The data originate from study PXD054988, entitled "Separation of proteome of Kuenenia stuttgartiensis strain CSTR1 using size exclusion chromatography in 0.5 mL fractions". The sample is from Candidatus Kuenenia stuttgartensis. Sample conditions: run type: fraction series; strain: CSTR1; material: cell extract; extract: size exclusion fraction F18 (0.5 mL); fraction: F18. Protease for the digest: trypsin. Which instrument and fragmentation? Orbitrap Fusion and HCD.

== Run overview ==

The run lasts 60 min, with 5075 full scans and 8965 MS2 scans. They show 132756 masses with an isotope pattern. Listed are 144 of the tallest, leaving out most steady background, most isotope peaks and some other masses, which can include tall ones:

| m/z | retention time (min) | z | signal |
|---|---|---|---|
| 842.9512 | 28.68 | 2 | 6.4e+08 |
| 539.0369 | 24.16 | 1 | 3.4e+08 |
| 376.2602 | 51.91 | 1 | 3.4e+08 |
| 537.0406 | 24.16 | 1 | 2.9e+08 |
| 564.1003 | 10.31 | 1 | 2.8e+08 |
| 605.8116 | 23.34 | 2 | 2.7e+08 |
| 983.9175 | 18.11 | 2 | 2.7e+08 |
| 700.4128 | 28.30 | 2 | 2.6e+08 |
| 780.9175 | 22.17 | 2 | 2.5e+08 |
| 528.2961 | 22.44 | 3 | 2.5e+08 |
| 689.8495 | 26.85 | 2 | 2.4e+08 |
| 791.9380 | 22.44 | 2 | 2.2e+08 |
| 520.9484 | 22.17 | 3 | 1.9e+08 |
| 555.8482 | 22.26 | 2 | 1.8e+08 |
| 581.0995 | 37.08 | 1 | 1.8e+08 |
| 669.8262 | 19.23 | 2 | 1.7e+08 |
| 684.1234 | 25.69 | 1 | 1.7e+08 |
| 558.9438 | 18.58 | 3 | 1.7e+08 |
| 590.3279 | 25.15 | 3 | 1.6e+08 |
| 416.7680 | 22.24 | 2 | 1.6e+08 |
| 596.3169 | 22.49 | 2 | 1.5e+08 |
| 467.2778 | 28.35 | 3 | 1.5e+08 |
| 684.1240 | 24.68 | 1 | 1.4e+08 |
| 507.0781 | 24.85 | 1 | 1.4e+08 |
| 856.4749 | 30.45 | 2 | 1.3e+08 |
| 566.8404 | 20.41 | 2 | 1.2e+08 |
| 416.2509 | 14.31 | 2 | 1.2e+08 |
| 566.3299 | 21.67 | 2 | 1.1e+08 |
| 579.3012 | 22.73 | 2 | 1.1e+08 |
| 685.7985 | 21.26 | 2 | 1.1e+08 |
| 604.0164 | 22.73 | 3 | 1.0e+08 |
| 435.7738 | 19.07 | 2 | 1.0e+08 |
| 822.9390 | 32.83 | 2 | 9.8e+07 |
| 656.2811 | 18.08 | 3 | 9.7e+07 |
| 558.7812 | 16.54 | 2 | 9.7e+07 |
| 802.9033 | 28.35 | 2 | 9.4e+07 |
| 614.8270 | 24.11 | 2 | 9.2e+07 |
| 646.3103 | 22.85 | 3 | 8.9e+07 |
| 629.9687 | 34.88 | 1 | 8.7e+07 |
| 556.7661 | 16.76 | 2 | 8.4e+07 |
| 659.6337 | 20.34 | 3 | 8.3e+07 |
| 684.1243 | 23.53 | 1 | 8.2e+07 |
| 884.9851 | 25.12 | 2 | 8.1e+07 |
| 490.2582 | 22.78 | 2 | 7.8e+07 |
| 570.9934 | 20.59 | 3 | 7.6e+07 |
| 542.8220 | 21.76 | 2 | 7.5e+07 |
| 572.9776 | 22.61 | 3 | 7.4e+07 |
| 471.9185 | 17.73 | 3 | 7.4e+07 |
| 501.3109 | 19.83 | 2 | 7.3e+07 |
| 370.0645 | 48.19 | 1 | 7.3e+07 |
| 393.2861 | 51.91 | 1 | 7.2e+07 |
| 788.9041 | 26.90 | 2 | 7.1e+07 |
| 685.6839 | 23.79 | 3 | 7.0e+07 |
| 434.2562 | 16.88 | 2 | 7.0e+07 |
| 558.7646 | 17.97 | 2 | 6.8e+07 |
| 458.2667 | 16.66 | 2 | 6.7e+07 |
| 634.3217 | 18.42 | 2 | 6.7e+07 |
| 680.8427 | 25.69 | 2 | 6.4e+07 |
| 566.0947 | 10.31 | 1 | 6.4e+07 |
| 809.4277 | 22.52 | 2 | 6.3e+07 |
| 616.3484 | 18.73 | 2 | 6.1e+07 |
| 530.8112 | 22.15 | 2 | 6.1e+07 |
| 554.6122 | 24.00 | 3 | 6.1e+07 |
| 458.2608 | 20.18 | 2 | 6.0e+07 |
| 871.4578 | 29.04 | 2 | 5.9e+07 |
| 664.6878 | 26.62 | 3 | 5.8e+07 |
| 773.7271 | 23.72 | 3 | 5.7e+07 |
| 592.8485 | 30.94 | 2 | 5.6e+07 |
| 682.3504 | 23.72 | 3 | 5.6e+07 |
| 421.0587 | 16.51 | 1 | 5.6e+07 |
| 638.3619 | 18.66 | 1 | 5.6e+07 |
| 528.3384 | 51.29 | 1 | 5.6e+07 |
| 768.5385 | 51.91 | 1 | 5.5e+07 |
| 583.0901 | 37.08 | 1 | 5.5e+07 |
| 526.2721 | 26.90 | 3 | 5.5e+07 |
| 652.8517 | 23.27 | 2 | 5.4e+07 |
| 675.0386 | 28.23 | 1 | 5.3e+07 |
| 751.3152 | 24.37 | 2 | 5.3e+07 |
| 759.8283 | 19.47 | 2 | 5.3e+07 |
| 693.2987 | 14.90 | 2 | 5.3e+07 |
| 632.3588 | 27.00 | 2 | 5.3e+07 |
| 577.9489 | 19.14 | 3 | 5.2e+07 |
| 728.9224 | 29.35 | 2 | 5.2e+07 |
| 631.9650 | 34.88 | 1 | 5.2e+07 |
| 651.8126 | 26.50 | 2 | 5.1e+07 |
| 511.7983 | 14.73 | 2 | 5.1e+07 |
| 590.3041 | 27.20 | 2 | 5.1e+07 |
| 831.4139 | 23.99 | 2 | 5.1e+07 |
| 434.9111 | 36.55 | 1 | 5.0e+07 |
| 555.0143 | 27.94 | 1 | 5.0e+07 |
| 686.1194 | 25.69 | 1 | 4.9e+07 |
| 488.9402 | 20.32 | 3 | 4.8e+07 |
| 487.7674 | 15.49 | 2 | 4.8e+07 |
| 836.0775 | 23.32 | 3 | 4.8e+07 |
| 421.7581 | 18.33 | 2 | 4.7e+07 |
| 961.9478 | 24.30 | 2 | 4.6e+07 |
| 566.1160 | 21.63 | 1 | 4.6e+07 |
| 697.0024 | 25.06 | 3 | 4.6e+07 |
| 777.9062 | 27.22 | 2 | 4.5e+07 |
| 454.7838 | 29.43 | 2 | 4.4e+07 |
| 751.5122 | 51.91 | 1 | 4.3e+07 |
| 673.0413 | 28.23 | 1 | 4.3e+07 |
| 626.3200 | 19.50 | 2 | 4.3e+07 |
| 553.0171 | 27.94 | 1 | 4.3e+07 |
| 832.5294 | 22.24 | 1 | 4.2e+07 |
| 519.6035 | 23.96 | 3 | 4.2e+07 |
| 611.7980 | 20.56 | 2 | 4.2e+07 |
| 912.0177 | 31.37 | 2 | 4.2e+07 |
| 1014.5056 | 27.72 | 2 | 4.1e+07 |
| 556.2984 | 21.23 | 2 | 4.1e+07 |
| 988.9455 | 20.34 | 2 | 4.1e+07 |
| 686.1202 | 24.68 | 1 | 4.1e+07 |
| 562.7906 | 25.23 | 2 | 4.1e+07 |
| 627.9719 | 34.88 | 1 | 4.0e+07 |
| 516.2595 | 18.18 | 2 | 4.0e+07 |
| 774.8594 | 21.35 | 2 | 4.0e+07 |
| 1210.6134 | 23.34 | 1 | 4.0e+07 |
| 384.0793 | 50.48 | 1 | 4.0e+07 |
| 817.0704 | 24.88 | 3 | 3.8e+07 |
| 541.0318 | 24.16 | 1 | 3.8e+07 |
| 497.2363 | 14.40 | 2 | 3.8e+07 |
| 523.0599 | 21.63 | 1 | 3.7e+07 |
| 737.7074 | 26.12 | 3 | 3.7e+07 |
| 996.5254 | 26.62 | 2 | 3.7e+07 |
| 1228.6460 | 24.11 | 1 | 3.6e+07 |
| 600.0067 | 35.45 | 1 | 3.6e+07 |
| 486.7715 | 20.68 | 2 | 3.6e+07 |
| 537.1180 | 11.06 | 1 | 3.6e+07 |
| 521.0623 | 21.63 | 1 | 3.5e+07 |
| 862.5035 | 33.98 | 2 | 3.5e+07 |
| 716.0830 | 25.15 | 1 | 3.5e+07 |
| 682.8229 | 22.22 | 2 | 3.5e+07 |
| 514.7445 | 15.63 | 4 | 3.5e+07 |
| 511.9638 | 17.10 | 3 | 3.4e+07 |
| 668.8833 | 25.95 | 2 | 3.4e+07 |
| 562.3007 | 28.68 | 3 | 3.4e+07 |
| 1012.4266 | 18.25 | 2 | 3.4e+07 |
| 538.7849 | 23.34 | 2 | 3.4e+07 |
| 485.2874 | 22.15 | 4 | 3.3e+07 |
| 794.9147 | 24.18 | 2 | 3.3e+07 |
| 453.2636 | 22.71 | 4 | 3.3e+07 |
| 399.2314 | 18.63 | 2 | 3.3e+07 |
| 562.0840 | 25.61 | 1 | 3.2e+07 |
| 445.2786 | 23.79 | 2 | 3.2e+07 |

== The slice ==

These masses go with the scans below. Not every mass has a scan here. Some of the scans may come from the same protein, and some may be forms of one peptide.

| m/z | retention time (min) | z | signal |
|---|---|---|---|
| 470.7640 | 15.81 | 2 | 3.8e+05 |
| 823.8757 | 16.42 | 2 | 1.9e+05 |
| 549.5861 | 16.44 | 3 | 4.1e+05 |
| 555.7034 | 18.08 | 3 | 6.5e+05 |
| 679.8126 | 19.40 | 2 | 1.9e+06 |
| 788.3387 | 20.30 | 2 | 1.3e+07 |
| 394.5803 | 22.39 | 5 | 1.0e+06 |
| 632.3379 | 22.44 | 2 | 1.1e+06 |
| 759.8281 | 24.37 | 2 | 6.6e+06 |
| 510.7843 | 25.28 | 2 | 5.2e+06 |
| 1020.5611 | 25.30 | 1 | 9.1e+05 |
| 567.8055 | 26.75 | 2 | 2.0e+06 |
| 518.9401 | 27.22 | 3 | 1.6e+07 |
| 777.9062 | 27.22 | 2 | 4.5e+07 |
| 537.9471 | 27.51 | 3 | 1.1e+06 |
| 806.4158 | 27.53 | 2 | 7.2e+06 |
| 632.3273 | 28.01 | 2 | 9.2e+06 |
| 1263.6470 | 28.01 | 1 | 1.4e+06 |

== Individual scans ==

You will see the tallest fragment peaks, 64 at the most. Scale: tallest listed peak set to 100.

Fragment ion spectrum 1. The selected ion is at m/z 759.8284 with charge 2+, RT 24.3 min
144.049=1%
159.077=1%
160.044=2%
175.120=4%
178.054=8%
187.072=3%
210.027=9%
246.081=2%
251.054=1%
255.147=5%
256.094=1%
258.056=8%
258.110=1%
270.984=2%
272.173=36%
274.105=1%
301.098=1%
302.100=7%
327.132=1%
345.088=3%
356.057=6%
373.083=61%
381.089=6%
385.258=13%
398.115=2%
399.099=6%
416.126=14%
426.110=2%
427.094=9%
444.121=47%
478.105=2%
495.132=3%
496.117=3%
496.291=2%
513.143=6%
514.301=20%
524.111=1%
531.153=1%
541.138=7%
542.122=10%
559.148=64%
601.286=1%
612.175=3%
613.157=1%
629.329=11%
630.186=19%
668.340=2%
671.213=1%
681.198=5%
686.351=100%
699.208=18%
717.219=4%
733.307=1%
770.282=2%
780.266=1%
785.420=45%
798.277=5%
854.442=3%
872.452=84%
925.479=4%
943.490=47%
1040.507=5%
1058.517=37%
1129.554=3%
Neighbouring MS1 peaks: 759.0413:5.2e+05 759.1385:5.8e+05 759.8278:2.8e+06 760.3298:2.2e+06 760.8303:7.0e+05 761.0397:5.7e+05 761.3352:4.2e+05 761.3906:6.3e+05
Best candidate: C[Carbamidomethyl]NDADASVGDELPR
How sure: 0.99
From: Hemerythrin HHE cation binding domain protein (KsCSTR_40340, Q1Q7N9, Kuenenia stuttgartiensis)
Assigned peaks:
144.049=1% = unassigned
159.077=1% = int AS
160.044=2% = unassigned
175.120=4% = y1
178.054=8% = unassigned
187.072=3% = int DA
210.027=9% = unassigned
246.081=2% = unassigned
251.054=1% = unassigned
255.147=5% = y2-NH3
256.094=1% = int DAS-H2O
258.056=8% = b2-NH3
258.110=1% = int ADA
270.984=2% = unassigned
272.173=36% = y2
274.105=1% = int DAS
301.098=1% = unassigned
302.100=7% = int DAD
327.132=1% = unassigned
345.088=3% = unassigned
356.057=6% = unassigned
373.083=61% = b3-NH3
381.089=6% = unassigned
385.258=13% = y3
398.115=2% = unassigned
399.099=6% = unassigned
416.126=14% = unassigned
426.110=2% = unassigned
427.094=9% = unassigned
444.121=47% = b4-NH3
478.105=2% = unassigned
495.132=3% = unassigned
496.117=3% = unassigned
496.291=2% = y4-H2O
513.143=6% = unassigned
514.301=20% = y4
524.111=1% = unassigned
531.153=1% = unassigned
541.138=7% = unassigned
542.122=10% = unassigned
559.148=64% = b5-NH3
601.286=1% = unassigned
612.175=3% = unassigned
613.157=1% = unassigned
629.329=11% = y5
630.186=19% = b6-NH3
668.340=2% = y6-H2O
671.213=1% = unassigned
681.198=5% = unassigned
686.351=100% = y6
699.208=18% = unassigned
717.219=4% = b7-NH3
733.307=1% = unassigned
770.282=2% = unassigned
780.266=1% = unassigned
785.420=45% = y7
798.277=5% = unassigned
854.442=3% = y8-H2O
872.452=84% = y8
925.479=4% = y9-H2O
943.490=47% = y9
1040.507=5% = y10-H2O
1058.517=37% = y10
1129.554=3% = y11

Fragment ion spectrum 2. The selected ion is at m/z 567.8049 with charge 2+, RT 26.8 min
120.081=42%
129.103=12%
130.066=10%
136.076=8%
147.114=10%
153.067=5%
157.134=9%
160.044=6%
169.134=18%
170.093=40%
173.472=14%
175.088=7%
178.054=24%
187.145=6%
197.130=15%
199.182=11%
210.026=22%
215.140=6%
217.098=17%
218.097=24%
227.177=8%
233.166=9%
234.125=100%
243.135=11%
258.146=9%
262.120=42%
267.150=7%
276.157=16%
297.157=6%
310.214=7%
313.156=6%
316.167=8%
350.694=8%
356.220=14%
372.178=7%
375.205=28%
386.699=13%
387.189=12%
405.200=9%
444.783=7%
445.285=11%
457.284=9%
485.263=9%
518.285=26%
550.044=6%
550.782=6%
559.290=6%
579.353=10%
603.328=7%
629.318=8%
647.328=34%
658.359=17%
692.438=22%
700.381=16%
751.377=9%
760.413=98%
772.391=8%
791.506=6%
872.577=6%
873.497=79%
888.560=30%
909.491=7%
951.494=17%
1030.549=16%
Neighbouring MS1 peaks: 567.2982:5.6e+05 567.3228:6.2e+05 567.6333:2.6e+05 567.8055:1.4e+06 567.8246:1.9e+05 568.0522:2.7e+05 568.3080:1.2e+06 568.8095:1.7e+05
Best candidate: NFIIELEEK
How sure: 0.99
From: Hemerythrin HHE cation binding domain protein (KsCSTR_40340, Q1Q7N9, Kuenenia stuttgartiensis)
Assigned peaks:
120.081=42% = imm. F
129.103=12% = y1-H2O
130.066=10% = unassigned
136.076=8% = unassigned
147.114=10% = y1
153.067=5% = unassigned
157.134=9% = unassigned
160.044=6% = unassigned
169.134=18% = unassigned
170.093=40% = unassigned
173.472=14% = unassigned
175.088=7% = unassigned
178.054=24% = unassigned
187.145=6% = unassigned
197.130=15% = unassigned
199.182=11% = int II-CO
210.026=22% = unassigned
215.140=6% = int IE-CO
217.098=17% = unassigned
218.097=24% = unassigned
227.177=8% = int II
233.166=9% = unassigned
234.125=100% = a2
243.135=11% = int IE
258.146=9% = y2-H2O
262.120=42% = b2
267.150=7% = unassigned
276.157=16% = y2
297.157=6% = unassigned
310.214=7% = unassigned
313.156=6% = unassigned
316.167=8% = unassigned
350.694=8% = unassigned
356.220=14% = int IIE
372.178=7% = int ELE
375.205=28% = b3
386.699=13% = unassigned
387.189=12% = y3-H2O
405.200=9% = y3
444.783=7% = unassigned
445.285=11% = unassigned
457.284=9% = unassigned
485.263=9% = int IELE
518.285=26% = y4
550.044=6% = unassigned
550.782=6% = unassigned
559.290=6% = precursor-NH3(2+)
579.353=10% = unassigned
603.328=7% = unassigned
629.318=8% = y5-H2O
647.328=34% = y5
658.359=17% = unassigned
692.438=22% = unassigned
700.381=16% = unassigned
751.377=9% = unassigned
760.413=98% = y6
772.391=8% = unassigned
791.506=6% = unassigned
872.577=6% = unassigned
873.497=79% = y7
888.560=30% = unassigned
909.491=7% = unassigned
951.494=17% = unassigned
1030.549=16% = unassigned

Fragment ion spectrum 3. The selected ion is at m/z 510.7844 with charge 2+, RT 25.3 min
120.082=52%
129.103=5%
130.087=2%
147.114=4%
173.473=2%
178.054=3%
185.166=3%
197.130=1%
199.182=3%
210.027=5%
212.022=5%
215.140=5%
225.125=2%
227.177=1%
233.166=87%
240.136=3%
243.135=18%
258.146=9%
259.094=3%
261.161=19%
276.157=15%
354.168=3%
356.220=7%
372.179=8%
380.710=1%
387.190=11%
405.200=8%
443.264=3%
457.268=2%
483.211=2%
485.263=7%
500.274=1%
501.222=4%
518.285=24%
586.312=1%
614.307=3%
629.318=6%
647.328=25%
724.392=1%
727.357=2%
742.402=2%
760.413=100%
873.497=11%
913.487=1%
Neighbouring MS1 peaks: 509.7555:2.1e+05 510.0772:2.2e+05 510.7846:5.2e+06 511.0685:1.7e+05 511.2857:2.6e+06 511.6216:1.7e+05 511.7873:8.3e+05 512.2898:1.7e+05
Relative to scan 2, the neutral mass is about 114.04 Da lighter. Shared peaks include that scan's y1, y2, y3, y4, y5, y6 and y7. Moved by the same mass: scan 2's b3 to 261.161 (b2 here).
Best candidate: FIIELEEK
How sure: 0.99
From: Hemerythrin HHE cation binding domain protein (KsCSTR_40340, Q1Q7N9, Kuenenia stuttgartiensis)
Assigned peaks:
120.082=52% = imm. F
129.103=5% = y1-H2O
130.087=2% = y1-NH3
147.114=4% = y1
173.473=2% = unassigned
178.054=3% = unassigned
185.166=3% = unassigned
197.130=1% = unassigned
199.182=3% = int II-CO
210.027=5% = unassigned
212.022=5% = unassigned
215.140=5% = int IE-CO
225.125=2% = int IE-H2O
227.177=1% = int II
233.166=87% = a2
240.136=3% = unassigned
243.135=18% = int IE
258.146=9% = y2-H2O
259.094=3% = int EE
261.161=19% = b2
276.157=15% = y2
354.168=3% = int ELE-H2O
356.220=7% = int IIE
372.179=8% = int ELE
380.710=1% = y6(2+)
387.190=11% = y3-H2O
405.200=8% = y3
443.264=3% = unassigned
457.268=2% = unassigned
483.211=2% = unassigned
485.263=7% = int IELE
500.274=1% = y4-H2O
501.222=4% = int ELEE
518.285=24% = y4
586.312=1% = unassigned
614.307=3% = unassigned
629.318=6% = y5-H2O
647.328=25% = y5
724.392=1% = unassigned
727.357=2% = unassigned
742.402=2% = y6-H2O
760.413=100% = y6
873.497=11% = y7
913.487=1% = unassigned

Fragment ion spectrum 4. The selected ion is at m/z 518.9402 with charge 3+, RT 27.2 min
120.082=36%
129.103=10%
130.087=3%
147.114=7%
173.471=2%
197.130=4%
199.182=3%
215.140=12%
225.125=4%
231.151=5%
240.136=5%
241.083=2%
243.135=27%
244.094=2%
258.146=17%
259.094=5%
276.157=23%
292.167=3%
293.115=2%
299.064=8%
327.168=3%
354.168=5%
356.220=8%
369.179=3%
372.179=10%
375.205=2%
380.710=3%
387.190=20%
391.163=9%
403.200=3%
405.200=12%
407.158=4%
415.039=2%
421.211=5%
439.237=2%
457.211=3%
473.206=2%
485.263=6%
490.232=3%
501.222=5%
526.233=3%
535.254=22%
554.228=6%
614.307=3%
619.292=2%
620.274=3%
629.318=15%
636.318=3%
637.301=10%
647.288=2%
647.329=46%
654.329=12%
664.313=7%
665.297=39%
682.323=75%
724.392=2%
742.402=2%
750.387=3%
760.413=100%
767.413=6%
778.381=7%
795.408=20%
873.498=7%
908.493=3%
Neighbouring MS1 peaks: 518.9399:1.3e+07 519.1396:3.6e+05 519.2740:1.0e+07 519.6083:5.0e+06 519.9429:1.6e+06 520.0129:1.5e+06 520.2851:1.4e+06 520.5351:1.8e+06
Compared with scan 2, the neutral mass is about 420.20 Da heavier. The peaks in common include scan 2's y1, y2, y3, y5, y6 and y7. Shifted by that mass: scan 2's b2 to 682.323 (b5 here), b3 to 795.408 (b6 here).
Best candidate: KYENFIIELEEK
How sure: 0.99
From: Hemerythrin HHE cation binding domain protein (KsCSTR_40340, Q1Q7N9, Kuenenia stuttgartiensis)
Assigned peaks:
120.082=36% = imm. F
129.103=10% = y1-H2O
130.087=3% = y1-NH3
147.114=7% = y1
173.471=2% = unassigned
197.130=4% = unassigned
199.182=3% = unassigned
215.140=12% = int IE-CO
225.125=4% = int IE-H2O
231.151=5% = unassigned
240.136=5% = unassigned
241.083=2% = int EE-H2O
243.135=27% = int IE
244.094=2% = int EN
258.146=17% = y2-H2O
259.094=5% = int EE
276.157=23% = y2
292.167=3% = b2
293.115=2% = int YE
299.064=8% = unassigned
327.168=3% = unassigned
354.168=5% = int ELE-H2O
356.220=8% = int IIE
369.179=3% = unassigned
372.179=10% = int ELE
375.205=2% = int NFI
380.710=3% = y6(2+)
387.190=20% = y3-H2O
391.163=9% = int ENF
403.200=3% = b3-H2O
405.200=12% = y3
407.158=4% = int YEN
415.039=2% = unassigned
421.211=5% = b3
439.237=2% = unassigned
457.211=3% = unassigned
473.206=2% = unassigned
485.263=6% = int IELE
490.232=3% = unassigned
501.222=5% = int ELEE
526.233=3% = unassigned
535.254=22% = b4
554.228=6% = int YENF
614.307=3% = unassigned
619.292=2% = unassigned
620.274=3% = unassigned
629.318=15% = y5-H2O
636.318=3% = unassigned
637.301=10% = unassigned
647.288=2% = unassigned
647.329=46% = y5
654.329=12% = a5
664.313=7% = b5-H2O
665.297=39% = b5-NH3
682.323=75% = b5
724.392=2% = unassigned
742.402=2% = y6-H2O
750.387=3% = unassigned
760.413=100% = y6
767.413=6% = a6
778.381=7% = b6-NH3
795.408=20% = b6
873.498=7% = y7
908.493=3% = b7

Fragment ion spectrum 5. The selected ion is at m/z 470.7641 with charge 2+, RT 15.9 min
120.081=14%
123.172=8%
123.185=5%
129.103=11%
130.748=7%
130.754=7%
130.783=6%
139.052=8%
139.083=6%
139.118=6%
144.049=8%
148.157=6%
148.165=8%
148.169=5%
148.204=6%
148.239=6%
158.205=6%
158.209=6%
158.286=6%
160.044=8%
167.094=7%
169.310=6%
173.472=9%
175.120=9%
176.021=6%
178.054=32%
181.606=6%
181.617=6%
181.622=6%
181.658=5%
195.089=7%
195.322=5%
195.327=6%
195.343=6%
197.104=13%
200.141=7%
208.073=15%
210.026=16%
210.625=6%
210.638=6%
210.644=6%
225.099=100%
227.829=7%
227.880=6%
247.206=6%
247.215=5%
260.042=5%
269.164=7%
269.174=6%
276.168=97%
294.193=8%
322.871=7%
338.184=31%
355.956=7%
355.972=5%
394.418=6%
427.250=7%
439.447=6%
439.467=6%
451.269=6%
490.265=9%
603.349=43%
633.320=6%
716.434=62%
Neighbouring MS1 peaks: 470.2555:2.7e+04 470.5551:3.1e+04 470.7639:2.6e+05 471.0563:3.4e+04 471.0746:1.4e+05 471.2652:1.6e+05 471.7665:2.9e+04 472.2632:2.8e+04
Best candidate: HSLIVSER
How sure: 0.50
Other contenders: SHLIVSER, probability 0.45
From: Uncharacterized protein (KsCSTR_08470, Q1PZ91, Kuenenia stuttgartiensis), if the peptide is right
Assigned peaks (top candidate):
120.081=14% = unassigned
123.172=8% = unassigned
123.185=5% = unassigned
129.103=11% = unassigned
130.748=7% = unassigned
130.754=7% = unassigned
130.783=6% = unassigned
139.052=8% = unassigned
139.083=6% = unassigned
139.118=6% = unassigned
144.049=8% = unassigned
148.157=6% = unassigned
148.165=8% = unassigned
148.169=5% = unassigned
148.204=6% = unassigned
148.239=6% = unassigned
158.205=6% = unassigned
158.209=6% = unassigned
158.286=6% = unassigned
160.044=8% = unassigned
167.094=7% = unassigned
169.310=6% = unassigned
173.472=9% = unassigned
175.120=9% = y1
176.021=6% = unassigned
178.054=32% = unassigned
181.606=6% = unassigned
181.617=6% = unassigned
181.622=6% = unassigned
181.658=5% = unassigned
195.089=7% = unassigned
195.322=5% = unassigned
195.327=6% = unassigned
195.343=6% = unassigned
197.104=13% = a2
200.141=7% = unassigned
208.073=15% = unassigned
210.026=16% = unassigned
210.625=6% = unassigned
210.638=6% = unassigned
210.644=6% = unassigned
225.099=100% = b2
227.829=7% = unassigned
227.880=6% = unassigned
247.206=6% = unassigned
247.215=5% = unassigned
260.042=5% = unassigned
269.164=7% = unassigned
269.174=6% = unassigned
276.168=97% = unassigned
294.193=8% = unassigned
322.871=7% = unassigned
338.184=31% = b3
355.956=7% = unassigned
355.972=5% = unassigned
394.418=6% = unassigned
427.250=7% = unassigned
439.447=6% = unassigned
439.467=6% = unassigned
451.269=6% = b4
490.265=9% = y4
603.349=43% = y5
633.320=6% = unassigned
716.434=62% = y6

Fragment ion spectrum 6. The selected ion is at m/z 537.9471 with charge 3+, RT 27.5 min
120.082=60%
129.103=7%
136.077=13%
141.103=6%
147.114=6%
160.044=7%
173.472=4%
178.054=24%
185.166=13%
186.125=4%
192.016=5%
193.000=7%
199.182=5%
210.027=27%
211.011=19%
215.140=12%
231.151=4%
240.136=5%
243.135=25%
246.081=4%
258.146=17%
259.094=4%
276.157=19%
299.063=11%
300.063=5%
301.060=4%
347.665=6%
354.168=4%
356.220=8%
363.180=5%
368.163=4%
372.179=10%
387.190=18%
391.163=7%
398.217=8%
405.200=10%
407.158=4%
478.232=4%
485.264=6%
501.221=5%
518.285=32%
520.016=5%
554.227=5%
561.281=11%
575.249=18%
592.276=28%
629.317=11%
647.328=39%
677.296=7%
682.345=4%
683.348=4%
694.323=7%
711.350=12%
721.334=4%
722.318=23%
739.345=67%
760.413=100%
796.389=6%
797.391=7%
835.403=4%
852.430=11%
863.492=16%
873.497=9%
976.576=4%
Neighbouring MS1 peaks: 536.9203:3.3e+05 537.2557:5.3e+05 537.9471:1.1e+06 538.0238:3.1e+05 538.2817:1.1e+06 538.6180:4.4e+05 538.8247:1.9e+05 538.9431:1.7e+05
Relative to scan 4, this peptide measures about 57.02 Da heavier. Recurring here: scan 4's y1, y2, y3, y5, y6 and y7. Shifted by that mass: that scan's b3 to 478.232, b4 to 592.276, b5 to 739.345, b6 to 852.430.
Best candidate: [Carbamidomethyl]-KYENFIIELEEK
How sure: 0.90
From: Hemerythrin HHE cation binding domain protein (KsCSTR_40340, Q1Q7N9, Kuenenia stuttgartiensis)
Assigned peaks:
120.082=60% = imm. F
129.103=7% = y1-H2O
136.077=13% = imm. Y
141.103=6% = unassigned
147.114=6% = y1
160.044=7% = unassigned
173.472=4% = unassigned
178.054=24% = unassigned
185.166=13% = unassigned
186.125=4% = b1
192.016=5% = unassigned
193.000=7% = unassigned
199.182=5% = unassigned
210.027=27% = unassigned
211.011=19% = unassigned
215.140=12% = int IE-CO
231.151=4% = unassigned
240.136=5% = unassigned
243.135=25% = int IE
246.081=4% = unassigned
258.146=17% = y2-H2O
259.094=4% = int EE
276.157=19% = y2
299.063=11% = unassigned
300.063=5% = unassigned
301.060=4% = unassigned
347.665=6% = unassigned
354.168=4% = int ELE-H2O
356.220=8% = int IIE
363.180=5% = unassigned
368.163=4% = unassigned
372.179=10% = int ELE
387.190=18% = y3-H2O
391.163=7% = int ENF
398.217=8% = unassigned
405.200=10% = y3
407.158=4% = int YEN
478.232=4% = b3
485.264=6% = int IELE
501.221=5% = int ELEE
518.285=32% = y4
520.016=5% = unassigned
554.227=5% = int YENF
561.281=11% = unassigned
575.249=18% = b4-NH3
592.276=28% = b4
629.317=11% = y5-H2O
647.328=39% = y5
677.296=7% = unassigned
682.345=4% = unassigned
683.348=4% = unassigned
694.323=7% = unassigned
711.350=12% = a5
721.334=4% = b5-H2O
722.318=23% = b5-NH3
739.345=67% = b5
760.413=100% = y6
796.389=6% = unassigned
797.391=7% = unassigned
835.403=4% = b6-NH3
852.430=11% = b6
863.492=16% = unassigned
873.497=9% = y7
976.576=4% = unassigned

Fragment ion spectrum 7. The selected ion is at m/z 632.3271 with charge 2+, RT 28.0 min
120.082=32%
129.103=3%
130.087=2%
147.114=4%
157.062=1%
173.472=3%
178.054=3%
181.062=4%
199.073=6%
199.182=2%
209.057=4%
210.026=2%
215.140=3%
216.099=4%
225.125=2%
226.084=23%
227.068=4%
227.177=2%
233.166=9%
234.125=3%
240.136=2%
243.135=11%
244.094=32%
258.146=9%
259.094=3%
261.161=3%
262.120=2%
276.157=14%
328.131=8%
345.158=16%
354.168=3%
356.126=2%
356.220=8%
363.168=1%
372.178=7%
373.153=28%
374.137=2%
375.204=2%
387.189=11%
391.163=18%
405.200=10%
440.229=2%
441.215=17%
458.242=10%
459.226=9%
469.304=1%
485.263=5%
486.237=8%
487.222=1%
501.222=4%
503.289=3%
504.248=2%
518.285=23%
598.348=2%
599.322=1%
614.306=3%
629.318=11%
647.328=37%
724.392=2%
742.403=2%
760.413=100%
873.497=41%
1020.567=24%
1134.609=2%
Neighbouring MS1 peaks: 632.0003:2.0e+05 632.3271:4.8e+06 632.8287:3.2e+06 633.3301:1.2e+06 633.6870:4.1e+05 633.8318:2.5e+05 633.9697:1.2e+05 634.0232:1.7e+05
Against scan 2, the neutral mass is about 129.04 Da heavier. Recurring here: that scan's y1, y2, y3, y4, y5, y6 and y7. Moved by the same mass: that scan's b2 to 391.163 (b3 here), b3 to 504.248 (b4 here).
Best candidate: ENFIIELEEK
How sure: 0.99
From: Hemerythrin HHE cation binding domain protein (KsCSTR_40340, Q1Q7N9, Kuenenia stuttgartiensis)
Assigned peaks:
120.082=32% = imm. F
129.103=3% = y1-H2O
130.087=2% = y1-NH3
147.114=4% = y1
157.062=1% = unassigned
173.472=3% = unassigned
178.054=3% = unassigned
181.062=4% = unassigned
199.073=6% = unassigned
199.182=2% = int II-CO
209.057=4% = unassigned
210.026=2% = unassigned
215.140=3% = int IE-CO
216.099=4% = a2
225.125=2% = int IE-H2O
226.084=23% = b2-H2O
227.068=4% = b2-NH3
227.177=2% = int II
233.166=9% = int FI-CO
234.125=3% = int NF-CO
240.136=2% = unassigned
243.135=11% = int IE
244.094=32% = b2
258.146=9% = y2-H2O
259.094=3% = int EE
261.161=3% = int FI
262.120=2% = int NF
276.157=14% = y2
328.131=8% = unassigned
345.158=16% = unassigned
354.168=3% = int ELE-H2O
356.126=2% = unassigned
356.220=8% = int IIE
363.168=1% = a3
372.178=7% = int ELE
373.153=28% = b3-H2O
374.137=2% = b3-NH3
375.204=2% = int NFI
387.189=11% = y3-H2O
391.163=18% = b3
405.200=10% = y3
440.229=2% = unassigned
441.215=17% = unassigned
458.242=10% = unassigned
459.226=9% = unassigned
469.304=1% = int IIEL
485.263=5% = int IELE
486.237=8% = b4-H2O
487.222=1% = b4-NH3
501.222=4% = int ELEE
503.289=3% = int FIIE
504.248=2% = b4
518.285=23% = y4
598.348=2% = unassigned
599.322=1% = b5-H2O
614.306=3% = unassigned
629.318=11% = y5-H2O
647.328=37% = y5
724.392=2% = unassigned
742.403=2% = y6-H2O
760.413=100% = y6
873.497=41% = y7
1020.567=24% = y8
1134.609=2% = y9

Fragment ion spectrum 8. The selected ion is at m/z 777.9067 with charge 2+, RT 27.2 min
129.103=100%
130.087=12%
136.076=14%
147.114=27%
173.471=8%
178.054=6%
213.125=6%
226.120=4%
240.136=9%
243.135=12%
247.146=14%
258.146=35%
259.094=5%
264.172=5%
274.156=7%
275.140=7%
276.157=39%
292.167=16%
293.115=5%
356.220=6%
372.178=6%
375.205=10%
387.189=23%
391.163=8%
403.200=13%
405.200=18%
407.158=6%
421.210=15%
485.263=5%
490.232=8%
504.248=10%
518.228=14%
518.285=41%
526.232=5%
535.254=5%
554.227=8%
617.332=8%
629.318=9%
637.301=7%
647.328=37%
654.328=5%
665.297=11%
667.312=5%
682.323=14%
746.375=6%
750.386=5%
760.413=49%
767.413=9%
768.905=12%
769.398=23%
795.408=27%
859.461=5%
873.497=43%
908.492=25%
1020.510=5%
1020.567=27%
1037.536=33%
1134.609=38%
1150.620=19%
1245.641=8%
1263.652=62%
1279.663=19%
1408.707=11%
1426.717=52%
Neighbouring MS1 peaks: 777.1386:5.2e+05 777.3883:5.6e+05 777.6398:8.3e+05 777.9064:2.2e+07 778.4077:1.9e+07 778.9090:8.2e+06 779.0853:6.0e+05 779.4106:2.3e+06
The same neutral mass as scan 4, at another charge and at about the same time. Recurring here: that scan's b6, b7, y1, y2, y3, y5, y6 and y7.
Best candidate: KYENFIIELEEK
How sure: 0.99
From: Hemerythrin HHE cation binding domain protein (KsCSTR_40340, Q1Q7N9, Kuenenia stuttgartiensis)
Assigned peaks:
129.103=100% = y1-H2O
130.087=12% = y1-NH3
136.076=14% = imm. Y
147.114=27% = y1
173.471=8% = unassigned
178.054=6% = unassigned
213.125=6% = unassigned
226.120=4% = unassigned
240.136=9% = unassigned
243.135=12% = int IE
247.146=14% = unassigned
258.146=35% = y2-H2O
259.094=5% = int EE
264.172=5% = a2
274.156=7% = b2-H2O
275.140=7% = b2-NH3
276.157=39% = y2
292.167=16% = b2
293.115=5% = int YE
356.220=6% = int IIE
372.178=6% = int ELE
375.205=10% = int NFI
387.189=23% = y3-H2O
391.163=8% = int ENF
403.200=13% = b3-H2O
405.200=18% = y3
407.158=6% = int YEN
421.210=15% = b3
485.263=5% = int IELE
490.232=8% = unassigned
504.248=10% = int ENFI
518.228=14% = b4-NH3
518.285=41% = y4
526.232=5% = unassigned
535.254=5% = b4
554.227=8% = int YENF
617.332=8% = unassigned
629.318=9% = y5-H2O
637.301=7% = unassigned
647.328=37% = y5
654.328=5% = a5
665.297=11% = b5-NH3
667.312=5% = unassigned
682.323=14% = b5
746.375=6% = unassigned
750.386=5% = unassigned
760.413=49% = y6
767.413=9% = a6
768.905=12% = precursor-H2O(2+)
769.398=23% = precursor-NH3(2+)
795.408=27% = b6
859.461=5% = unassigned
873.497=43% = y7
908.492=25% = b7
1020.510=5% = b8-NH3
1020.567=27% = y8
1037.536=33% = b8
1134.609=38% = y9
1150.620=19% = b9
1245.641=8% = y10-H2O
1263.652=62% = y10
1279.663=19% = b10
1408.707=11% = b11
1426.717=52% = y11

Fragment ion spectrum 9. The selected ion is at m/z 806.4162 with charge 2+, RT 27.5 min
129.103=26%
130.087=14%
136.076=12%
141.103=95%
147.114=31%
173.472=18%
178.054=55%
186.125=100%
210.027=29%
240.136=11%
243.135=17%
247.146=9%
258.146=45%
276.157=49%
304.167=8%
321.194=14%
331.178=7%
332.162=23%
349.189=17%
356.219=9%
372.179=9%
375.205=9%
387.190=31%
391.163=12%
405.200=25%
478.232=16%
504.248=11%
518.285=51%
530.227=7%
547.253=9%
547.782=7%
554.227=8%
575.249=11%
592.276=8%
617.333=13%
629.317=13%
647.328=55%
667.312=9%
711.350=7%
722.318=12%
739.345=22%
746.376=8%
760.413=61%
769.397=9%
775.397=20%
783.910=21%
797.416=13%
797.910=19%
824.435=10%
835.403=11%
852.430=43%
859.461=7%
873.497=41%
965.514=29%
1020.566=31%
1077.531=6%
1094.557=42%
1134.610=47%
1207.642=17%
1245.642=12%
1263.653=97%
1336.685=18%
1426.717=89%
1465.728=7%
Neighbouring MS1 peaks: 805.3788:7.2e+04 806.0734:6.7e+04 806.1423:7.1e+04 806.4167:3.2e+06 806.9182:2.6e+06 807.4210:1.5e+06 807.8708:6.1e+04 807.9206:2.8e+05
The same neutral mass as scan 6, in a different charge state and at about the same time. The peaks in common include scan 6's b6, y1, y2, y3, y4, y5, y6 and y7.
Best candidate: [Carbamidomethyl]-KYENFIIELEEK
How sure: 0.85
From: Hemerythrin HHE cation binding domain protein (KsCSTR_40340, Q1Q7N9, Kuenenia stuttgartiensis)
Assigned peaks:
129.103=26% = y1-H2O
130.087=14% = y1-NH3
136.076=12% = imm. Y
141.103=95% = unassigned
147.114=31% = y1
173.472=18% = unassigned
178.054=55% = unassigned
186.125=100% = b1
210.027=29% = unassigned
240.136=11% = unassigned
243.135=17% = int IE
247.146=9% = unassigned
258.146=45% = y2-H2O
276.157=49% = y2
304.167=8% = unassigned
321.194=14% = a2
331.178=7% = b2-H2O
332.162=23% = b2-NH3
349.189=17% = b2
356.219=9% = int IIE
372.179=9% = int ELE
375.205=9% = int NFI
387.190=31% = y3-H2O
391.163=12% = int ENF
405.200=25% = y3
478.232=16% = b3
504.248=11% = int ENFI
518.285=51% = y4
530.227=7% = unassigned
547.253=9% = unassigned
547.782=7% = b8(2+)
554.227=8% = int YENF
575.249=11% = b4-NH3
592.276=8% = b4
617.333=13% = unassigned
629.317=13% = y5-H2O
647.328=55% = y5
667.312=9% = unassigned
711.350=7% = a5
722.318=12% = b5-NH3
739.345=22% = b5
746.376=8% = unassigned
760.413=61% = y6
769.397=9% = unassigned
775.397=20% = unassigned
783.910=21% = unassigned
797.416=13% = precursor-H2O(2+)
797.910=19% = precursor-NH3(2+)
824.435=10% = a6
835.403=11% = b6-NH3
852.430=43% = b6
859.461=7% = unassigned
873.497=41% = y7
965.514=29% = b7
1020.566=31% = y8
1077.531=6% = b8-NH3
1094.557=42% = b8
1134.610=47% = y9
1207.642=17% = b9
1245.642=12% = y10-H2O
1263.653=97% = y10
1336.685=18% = b10
1426.717=89% = y11
1465.728=7% = b11

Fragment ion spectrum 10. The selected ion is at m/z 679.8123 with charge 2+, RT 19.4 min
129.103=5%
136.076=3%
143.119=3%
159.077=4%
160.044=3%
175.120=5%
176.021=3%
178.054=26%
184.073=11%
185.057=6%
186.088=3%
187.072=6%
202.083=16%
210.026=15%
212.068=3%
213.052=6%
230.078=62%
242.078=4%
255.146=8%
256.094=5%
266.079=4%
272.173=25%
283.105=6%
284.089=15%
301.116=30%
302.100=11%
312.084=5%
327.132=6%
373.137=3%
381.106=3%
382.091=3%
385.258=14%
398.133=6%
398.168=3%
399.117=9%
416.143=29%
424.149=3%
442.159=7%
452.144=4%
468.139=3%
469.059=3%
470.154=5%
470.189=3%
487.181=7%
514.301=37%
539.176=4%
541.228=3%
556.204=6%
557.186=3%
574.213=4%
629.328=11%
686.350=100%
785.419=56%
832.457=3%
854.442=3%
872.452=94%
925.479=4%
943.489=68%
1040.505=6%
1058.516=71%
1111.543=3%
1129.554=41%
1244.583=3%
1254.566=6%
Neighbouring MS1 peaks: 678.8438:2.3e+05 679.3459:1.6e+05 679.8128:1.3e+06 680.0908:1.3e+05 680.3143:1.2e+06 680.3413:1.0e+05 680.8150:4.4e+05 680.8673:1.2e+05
Against scan 1, the neutral mass is about 160.03 Da lighter. Shared peaks include scan 1's y4, y5, y6, y7, y8, y9, y10 and y11.
Best candidate: NDADASVGDELPR
How sure: 0.99
From: Hemerythrin HHE cation binding domain protein (KsCSTR_40340, Q1Q7N9, Kuenenia stuttgartiensis)
Assigned peaks:
129.103=5% = unassigned
136.076=3% = unassigned
143.119=3% = unassigned
159.077=4% = int AS
160.044=3% = unassigned
175.120=5% = y1
176.021=3% = unassigned
178.054=26% = unassigned
184.073=11% = unassigned
185.057=6% = unassigned
186.088=3% = unassigned
187.072=6% = int DA
202.083=16% = a2
210.026=15% = unassigned
212.068=3% = b2-H2O
213.052=6% = b2-NH3
230.078=62% = b2
242.078=4% = unassigned
255.146=8% = y2-NH3
256.094=5% = unassigned
266.079=4% = unassigned
272.173=25% = y2
283.105=6% = b3-H2O
284.089=15% = b3-NH3
301.116=30% = b3
302.100=11% = int DAD
312.084=5% = unassigned
327.132=6% = unassigned
373.137=3% = int DADA
381.106=3% = unassigned
382.091=3% = unassigned
385.258=14% = y3
398.133=6% = b4-H2O
398.168=3% = unassigned
399.117=9% = b4-NH3
416.143=29% = b4
424.149=3% = unassigned
442.159=7% = unassigned
452.144=4% = unassigned
468.139=3% = unassigned
469.059=3% = unassigned
470.154=5% = b5-NH3
470.189=3% = unassigned
487.181=7% = b5
514.301=37% = y4
539.176=4% = unassigned
541.228=3% = unassigned
556.204=6% = b6-H2O
557.186=3% = b6-NH3
574.213=4% = b6
629.328=11% = y5
686.350=100% = y6
785.419=56% = y7
832.457=3% = unassigned
854.442=3% = y8-H2O
872.452=94% = y8
925.479=4% = y9-H2O
943.489=68% = y9
1040.505=6% = y10-H2O
1058.516=71% = y10
1111.543=3% = y11-H2O
1129.554=41% = y11
1244.583=3% = y12
1254.566=6% = unassigned

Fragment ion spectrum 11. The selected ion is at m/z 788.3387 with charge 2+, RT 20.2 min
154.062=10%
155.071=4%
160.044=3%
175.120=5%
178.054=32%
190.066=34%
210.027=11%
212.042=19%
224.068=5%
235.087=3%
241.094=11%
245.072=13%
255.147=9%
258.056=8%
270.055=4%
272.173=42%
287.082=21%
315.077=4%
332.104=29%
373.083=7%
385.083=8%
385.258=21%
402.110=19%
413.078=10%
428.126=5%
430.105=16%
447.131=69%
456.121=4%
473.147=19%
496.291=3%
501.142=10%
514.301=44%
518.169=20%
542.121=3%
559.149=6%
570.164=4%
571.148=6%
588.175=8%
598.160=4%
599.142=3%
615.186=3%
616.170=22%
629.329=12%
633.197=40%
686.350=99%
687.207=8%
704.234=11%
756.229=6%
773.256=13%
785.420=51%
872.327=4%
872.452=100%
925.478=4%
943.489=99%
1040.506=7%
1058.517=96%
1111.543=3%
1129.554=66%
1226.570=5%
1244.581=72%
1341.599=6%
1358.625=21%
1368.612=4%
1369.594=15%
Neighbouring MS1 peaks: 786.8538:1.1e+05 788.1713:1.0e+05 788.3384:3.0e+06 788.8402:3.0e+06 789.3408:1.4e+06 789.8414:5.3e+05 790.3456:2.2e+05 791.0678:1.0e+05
Compared with scan 1, this peptide measures about 57.02 Da heavier. Recurring here: that scan's y4, y5, y6, y7, y8, y9, y10 and y11.
Best candidate: [Carbamidomethyl]-C[Carbamidomethyl]NDADASVGDELPR
How sure: 0.90
From: Hemerythrin HHE cation binding domain protein (KsCSTR_40340, Q1Q7N9, Kuenenia stuttgartiensis)
Assigned peaks:
154.062=10% = unassigned
155.071=4% = unassigned
160.044=3% = unassigned
175.120=5% = y1
178.054=32% = unassigned
190.066=34% = a1
210.027=11% = unassigned
212.042=19% = unassigned
224.068=5% = unassigned
235.087=3% = unassigned
241.094=11% = unassigned
245.072=13% = unassigned
255.147=9% = y2-NH3
258.056=8% = unassigned
270.055=4% = unassigned
272.173=42% = y2
287.082=21% = unassigned
315.077=4% = b2-NH3
332.104=29% = b2
373.083=7% = unassigned
385.083=8% = unassigned
385.258=21% = y3
402.110=19% = unassigned
413.078=10% = unassigned
428.126=5% = unassigned
430.105=16% = b3-NH3
447.131=69% = b3
456.121=4% = unassigned
473.147=19% = unassigned
496.291=3% = y4-H2O
501.142=10% = b4-NH3
514.301=44% = y4
518.169=20% = b4
542.121=3% = unassigned
559.149=6% = unassigned
570.164=4% = unassigned
571.148=6% = unassigned
588.175=8% = unassigned
598.160=4% = unassigned
599.142=3% = unassigned
615.186=3% = b5-H2O
616.170=22% = b5-NH3
629.329=12% = y5
633.197=40% = b5
686.350=99% = y6
687.207=8% = b6-NH3
704.234=11% = b6
756.229=6% = unassigned
773.256=13% = b7-H2O
785.420=51% = y7
872.327=4% = b8-H2O
872.452=100% = y8
925.478=4% = y9-H2O
943.489=99% = y9
1040.506=7% = y10-H2O
1058.517=96% = y10
1111.543=3% = y11-H2O
1129.554=66% = y11
1226.570=5% = y12-H2O
1244.581=72% = y12
1341.599=6% = y13-NH3
1358.625=21% = y13
1368.612=4% = unassigned
1369.594=15% = unassigned

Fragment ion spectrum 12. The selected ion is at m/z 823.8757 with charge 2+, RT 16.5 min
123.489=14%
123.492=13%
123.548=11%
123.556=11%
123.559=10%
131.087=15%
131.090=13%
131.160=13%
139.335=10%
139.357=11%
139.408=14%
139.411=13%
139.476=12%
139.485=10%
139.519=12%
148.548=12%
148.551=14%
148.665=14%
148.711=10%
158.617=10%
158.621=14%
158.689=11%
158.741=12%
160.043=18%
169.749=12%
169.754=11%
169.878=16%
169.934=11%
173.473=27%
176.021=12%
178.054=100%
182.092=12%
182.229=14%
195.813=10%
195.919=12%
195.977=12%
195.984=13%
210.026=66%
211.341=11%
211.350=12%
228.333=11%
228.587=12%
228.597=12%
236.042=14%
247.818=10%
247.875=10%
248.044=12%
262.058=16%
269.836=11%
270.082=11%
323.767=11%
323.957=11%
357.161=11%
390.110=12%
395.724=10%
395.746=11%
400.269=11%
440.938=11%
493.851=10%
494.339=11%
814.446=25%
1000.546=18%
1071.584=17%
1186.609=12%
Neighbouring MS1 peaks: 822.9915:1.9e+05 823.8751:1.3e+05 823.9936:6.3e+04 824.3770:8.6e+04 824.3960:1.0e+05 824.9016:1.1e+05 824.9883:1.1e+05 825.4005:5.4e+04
Compared with scan 1, this peptide measures about 128.09 Da heavier. Shifted by that mass: scan 1's y2 to 400.269 (y3 here), y6 to 814.446 (y7 here), y8 to 1000.546 (y9 here), y9 to 1071.584 (y10 here), y10 to 1186.609 (y11 here).
Best candidate: C[Carbamidomethyl]NDADASVGDELPRK
How sure: 0.90
From: Hemerythrin HHE cation binding domain protein (KsCSTR_40340, Q1Q7N9, Kuenenia stuttgartiensis)
Assigned peaks:
123.489=14% = unassigned
123.492=13% = unassigned
123.548=11% = unassigned
123.556=11% = unassigned
123.559=10% = unassigned
131.087=15% = unassigned
131.090=13% = unassigned
131.160=13% = unassigned
139.335=10% = unassigned
139.357=11% = unassigned
139.408=14% = unassigned
139.411=13% = unassigned
139.476=12% = unassigned
139.485=10% = unassigned
139.519=12% = unassigned
148.548=12% = unassigned
148.551=14% = unassigned
148.665=14% = unassigned
148.711=10% = unassigned
158.617=10% = unassigned
158.621=14% = unassigned
158.689=11% = unassigned
158.741=12% = unassigned
160.043=18% = unassigned
169.749=12% = unassigned
169.754=11% = unassigned
169.878=16% = unassigned
169.934=11% = unassigned
173.473=27% = unassigned
176.021=12% = unassigned
178.054=100% = unassigned
182.092=12% = unassigned
182.229=14% = unassigned
195.813=10% = unassigned
195.919=12% = unassigned
195.977=12% = unassigned
195.984=13% = unassigned
210.026=66% = unassigned
211.341=11% = unassigned
211.350=12% = unassigned
228.333=11% = unassigned
228.587=12% = unassigned
228.597=12% = unassigned
236.042=14% = unassigned
247.818=10% = unassigned
247.875=10% = unassigned
248.044=12% = unassigned
262.058=16% = unassigned
269.836=11% = unassigned
270.082=11% = unassigned
323.767=11% = unassigned
323.957=11% = unassigned
357.161=11% = unassigned
390.110=12% = b3
395.724=10% = unassigned
395.746=11% = unassigned
400.269=11% = y3
440.938=11% = unassigned
493.851=10% = unassigned
494.339=11% = unassigned
814.446=25% = y7
1000.546=18% = y9
1071.584=17% = y10
1186.609=12% = y11

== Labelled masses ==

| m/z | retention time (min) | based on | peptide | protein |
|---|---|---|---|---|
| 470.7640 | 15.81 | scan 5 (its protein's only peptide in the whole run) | HSLIVSER (only a guess) | Uncharacterized protein (Q1PZ91), if the peptide is right (rests on one peptide) |
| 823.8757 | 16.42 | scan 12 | C[Carbamidomethyl]NDADASVGDELPRK | Hemerythrin HHE cation binding domain protein (Q1Q7N9) |
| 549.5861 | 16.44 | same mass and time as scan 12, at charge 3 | C[Carbamidomethyl]NDADASVGDELPRK | Hemerythrin HHE cation binding domain protein (Q1Q7N9) |
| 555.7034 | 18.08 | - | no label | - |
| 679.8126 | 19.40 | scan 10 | NDADASVGDELPR | Hemerythrin HHE cation binding domain protein (Q1Q7N9) |
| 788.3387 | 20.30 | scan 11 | [Carbamidomethyl]-C[Carbamidomethyl]NDADASVGDELPR | Hemerythrin HHE cation binding domain protein (Q1Q7N9) |
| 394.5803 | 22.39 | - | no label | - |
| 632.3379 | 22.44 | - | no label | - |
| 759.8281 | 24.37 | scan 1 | C[Carbamidomethyl]NDADASVGDELPR | Hemerythrin HHE cation binding domain protein (Q1Q7N9) |
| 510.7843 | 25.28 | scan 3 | FIIELEEK | Hemerythrin HHE cation binding domain protein (Q1Q7N9) |
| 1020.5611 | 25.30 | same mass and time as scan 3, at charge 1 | FIIELEEK | Hemerythrin HHE cation binding domain protein (Q1Q7N9) |
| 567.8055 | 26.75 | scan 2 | NFIIELEEK | Hemerythrin HHE cation binding domain protein (Q1Q7N9) |
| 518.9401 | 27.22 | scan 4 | KYENFIIELEEK | Hemerythrin HHE cation binding domain protein (Q1Q7N9) |
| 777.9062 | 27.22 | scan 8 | KYENFIIELEEK | Hemerythrin HHE cation binding domain protein (Q1Q7N9) |
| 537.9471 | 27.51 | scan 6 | [Carbamidomethyl]-KYENFIIELEEK | Hemerythrin HHE cation binding domain protein (Q1Q7N9) |
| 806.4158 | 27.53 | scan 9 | [Carbamidomethyl]-KYENFIIELEEK | Hemerythrin HHE cation binding domain protein (Q1Q7N9) |
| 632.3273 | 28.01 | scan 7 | ENFIIELEEK | Hemerythrin HHE cation binding domain protein (Q1Q7N9) |
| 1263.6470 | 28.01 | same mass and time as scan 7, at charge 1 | ENFIIELEEK | Hemerythrin HHE cation binding domain protein (Q1Q7N9) |

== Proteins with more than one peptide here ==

- Scans 1, 2, 3, 4, 6, 7, 8, 9, 10, 11 and 12: 7 peptides of Hemerythrin HHE cation binding domain protein (KsCSTR_40340, Q1Q7N9, Kuenenia stuttgartiensis). These scans cover residues 233-258 of its 265 residues.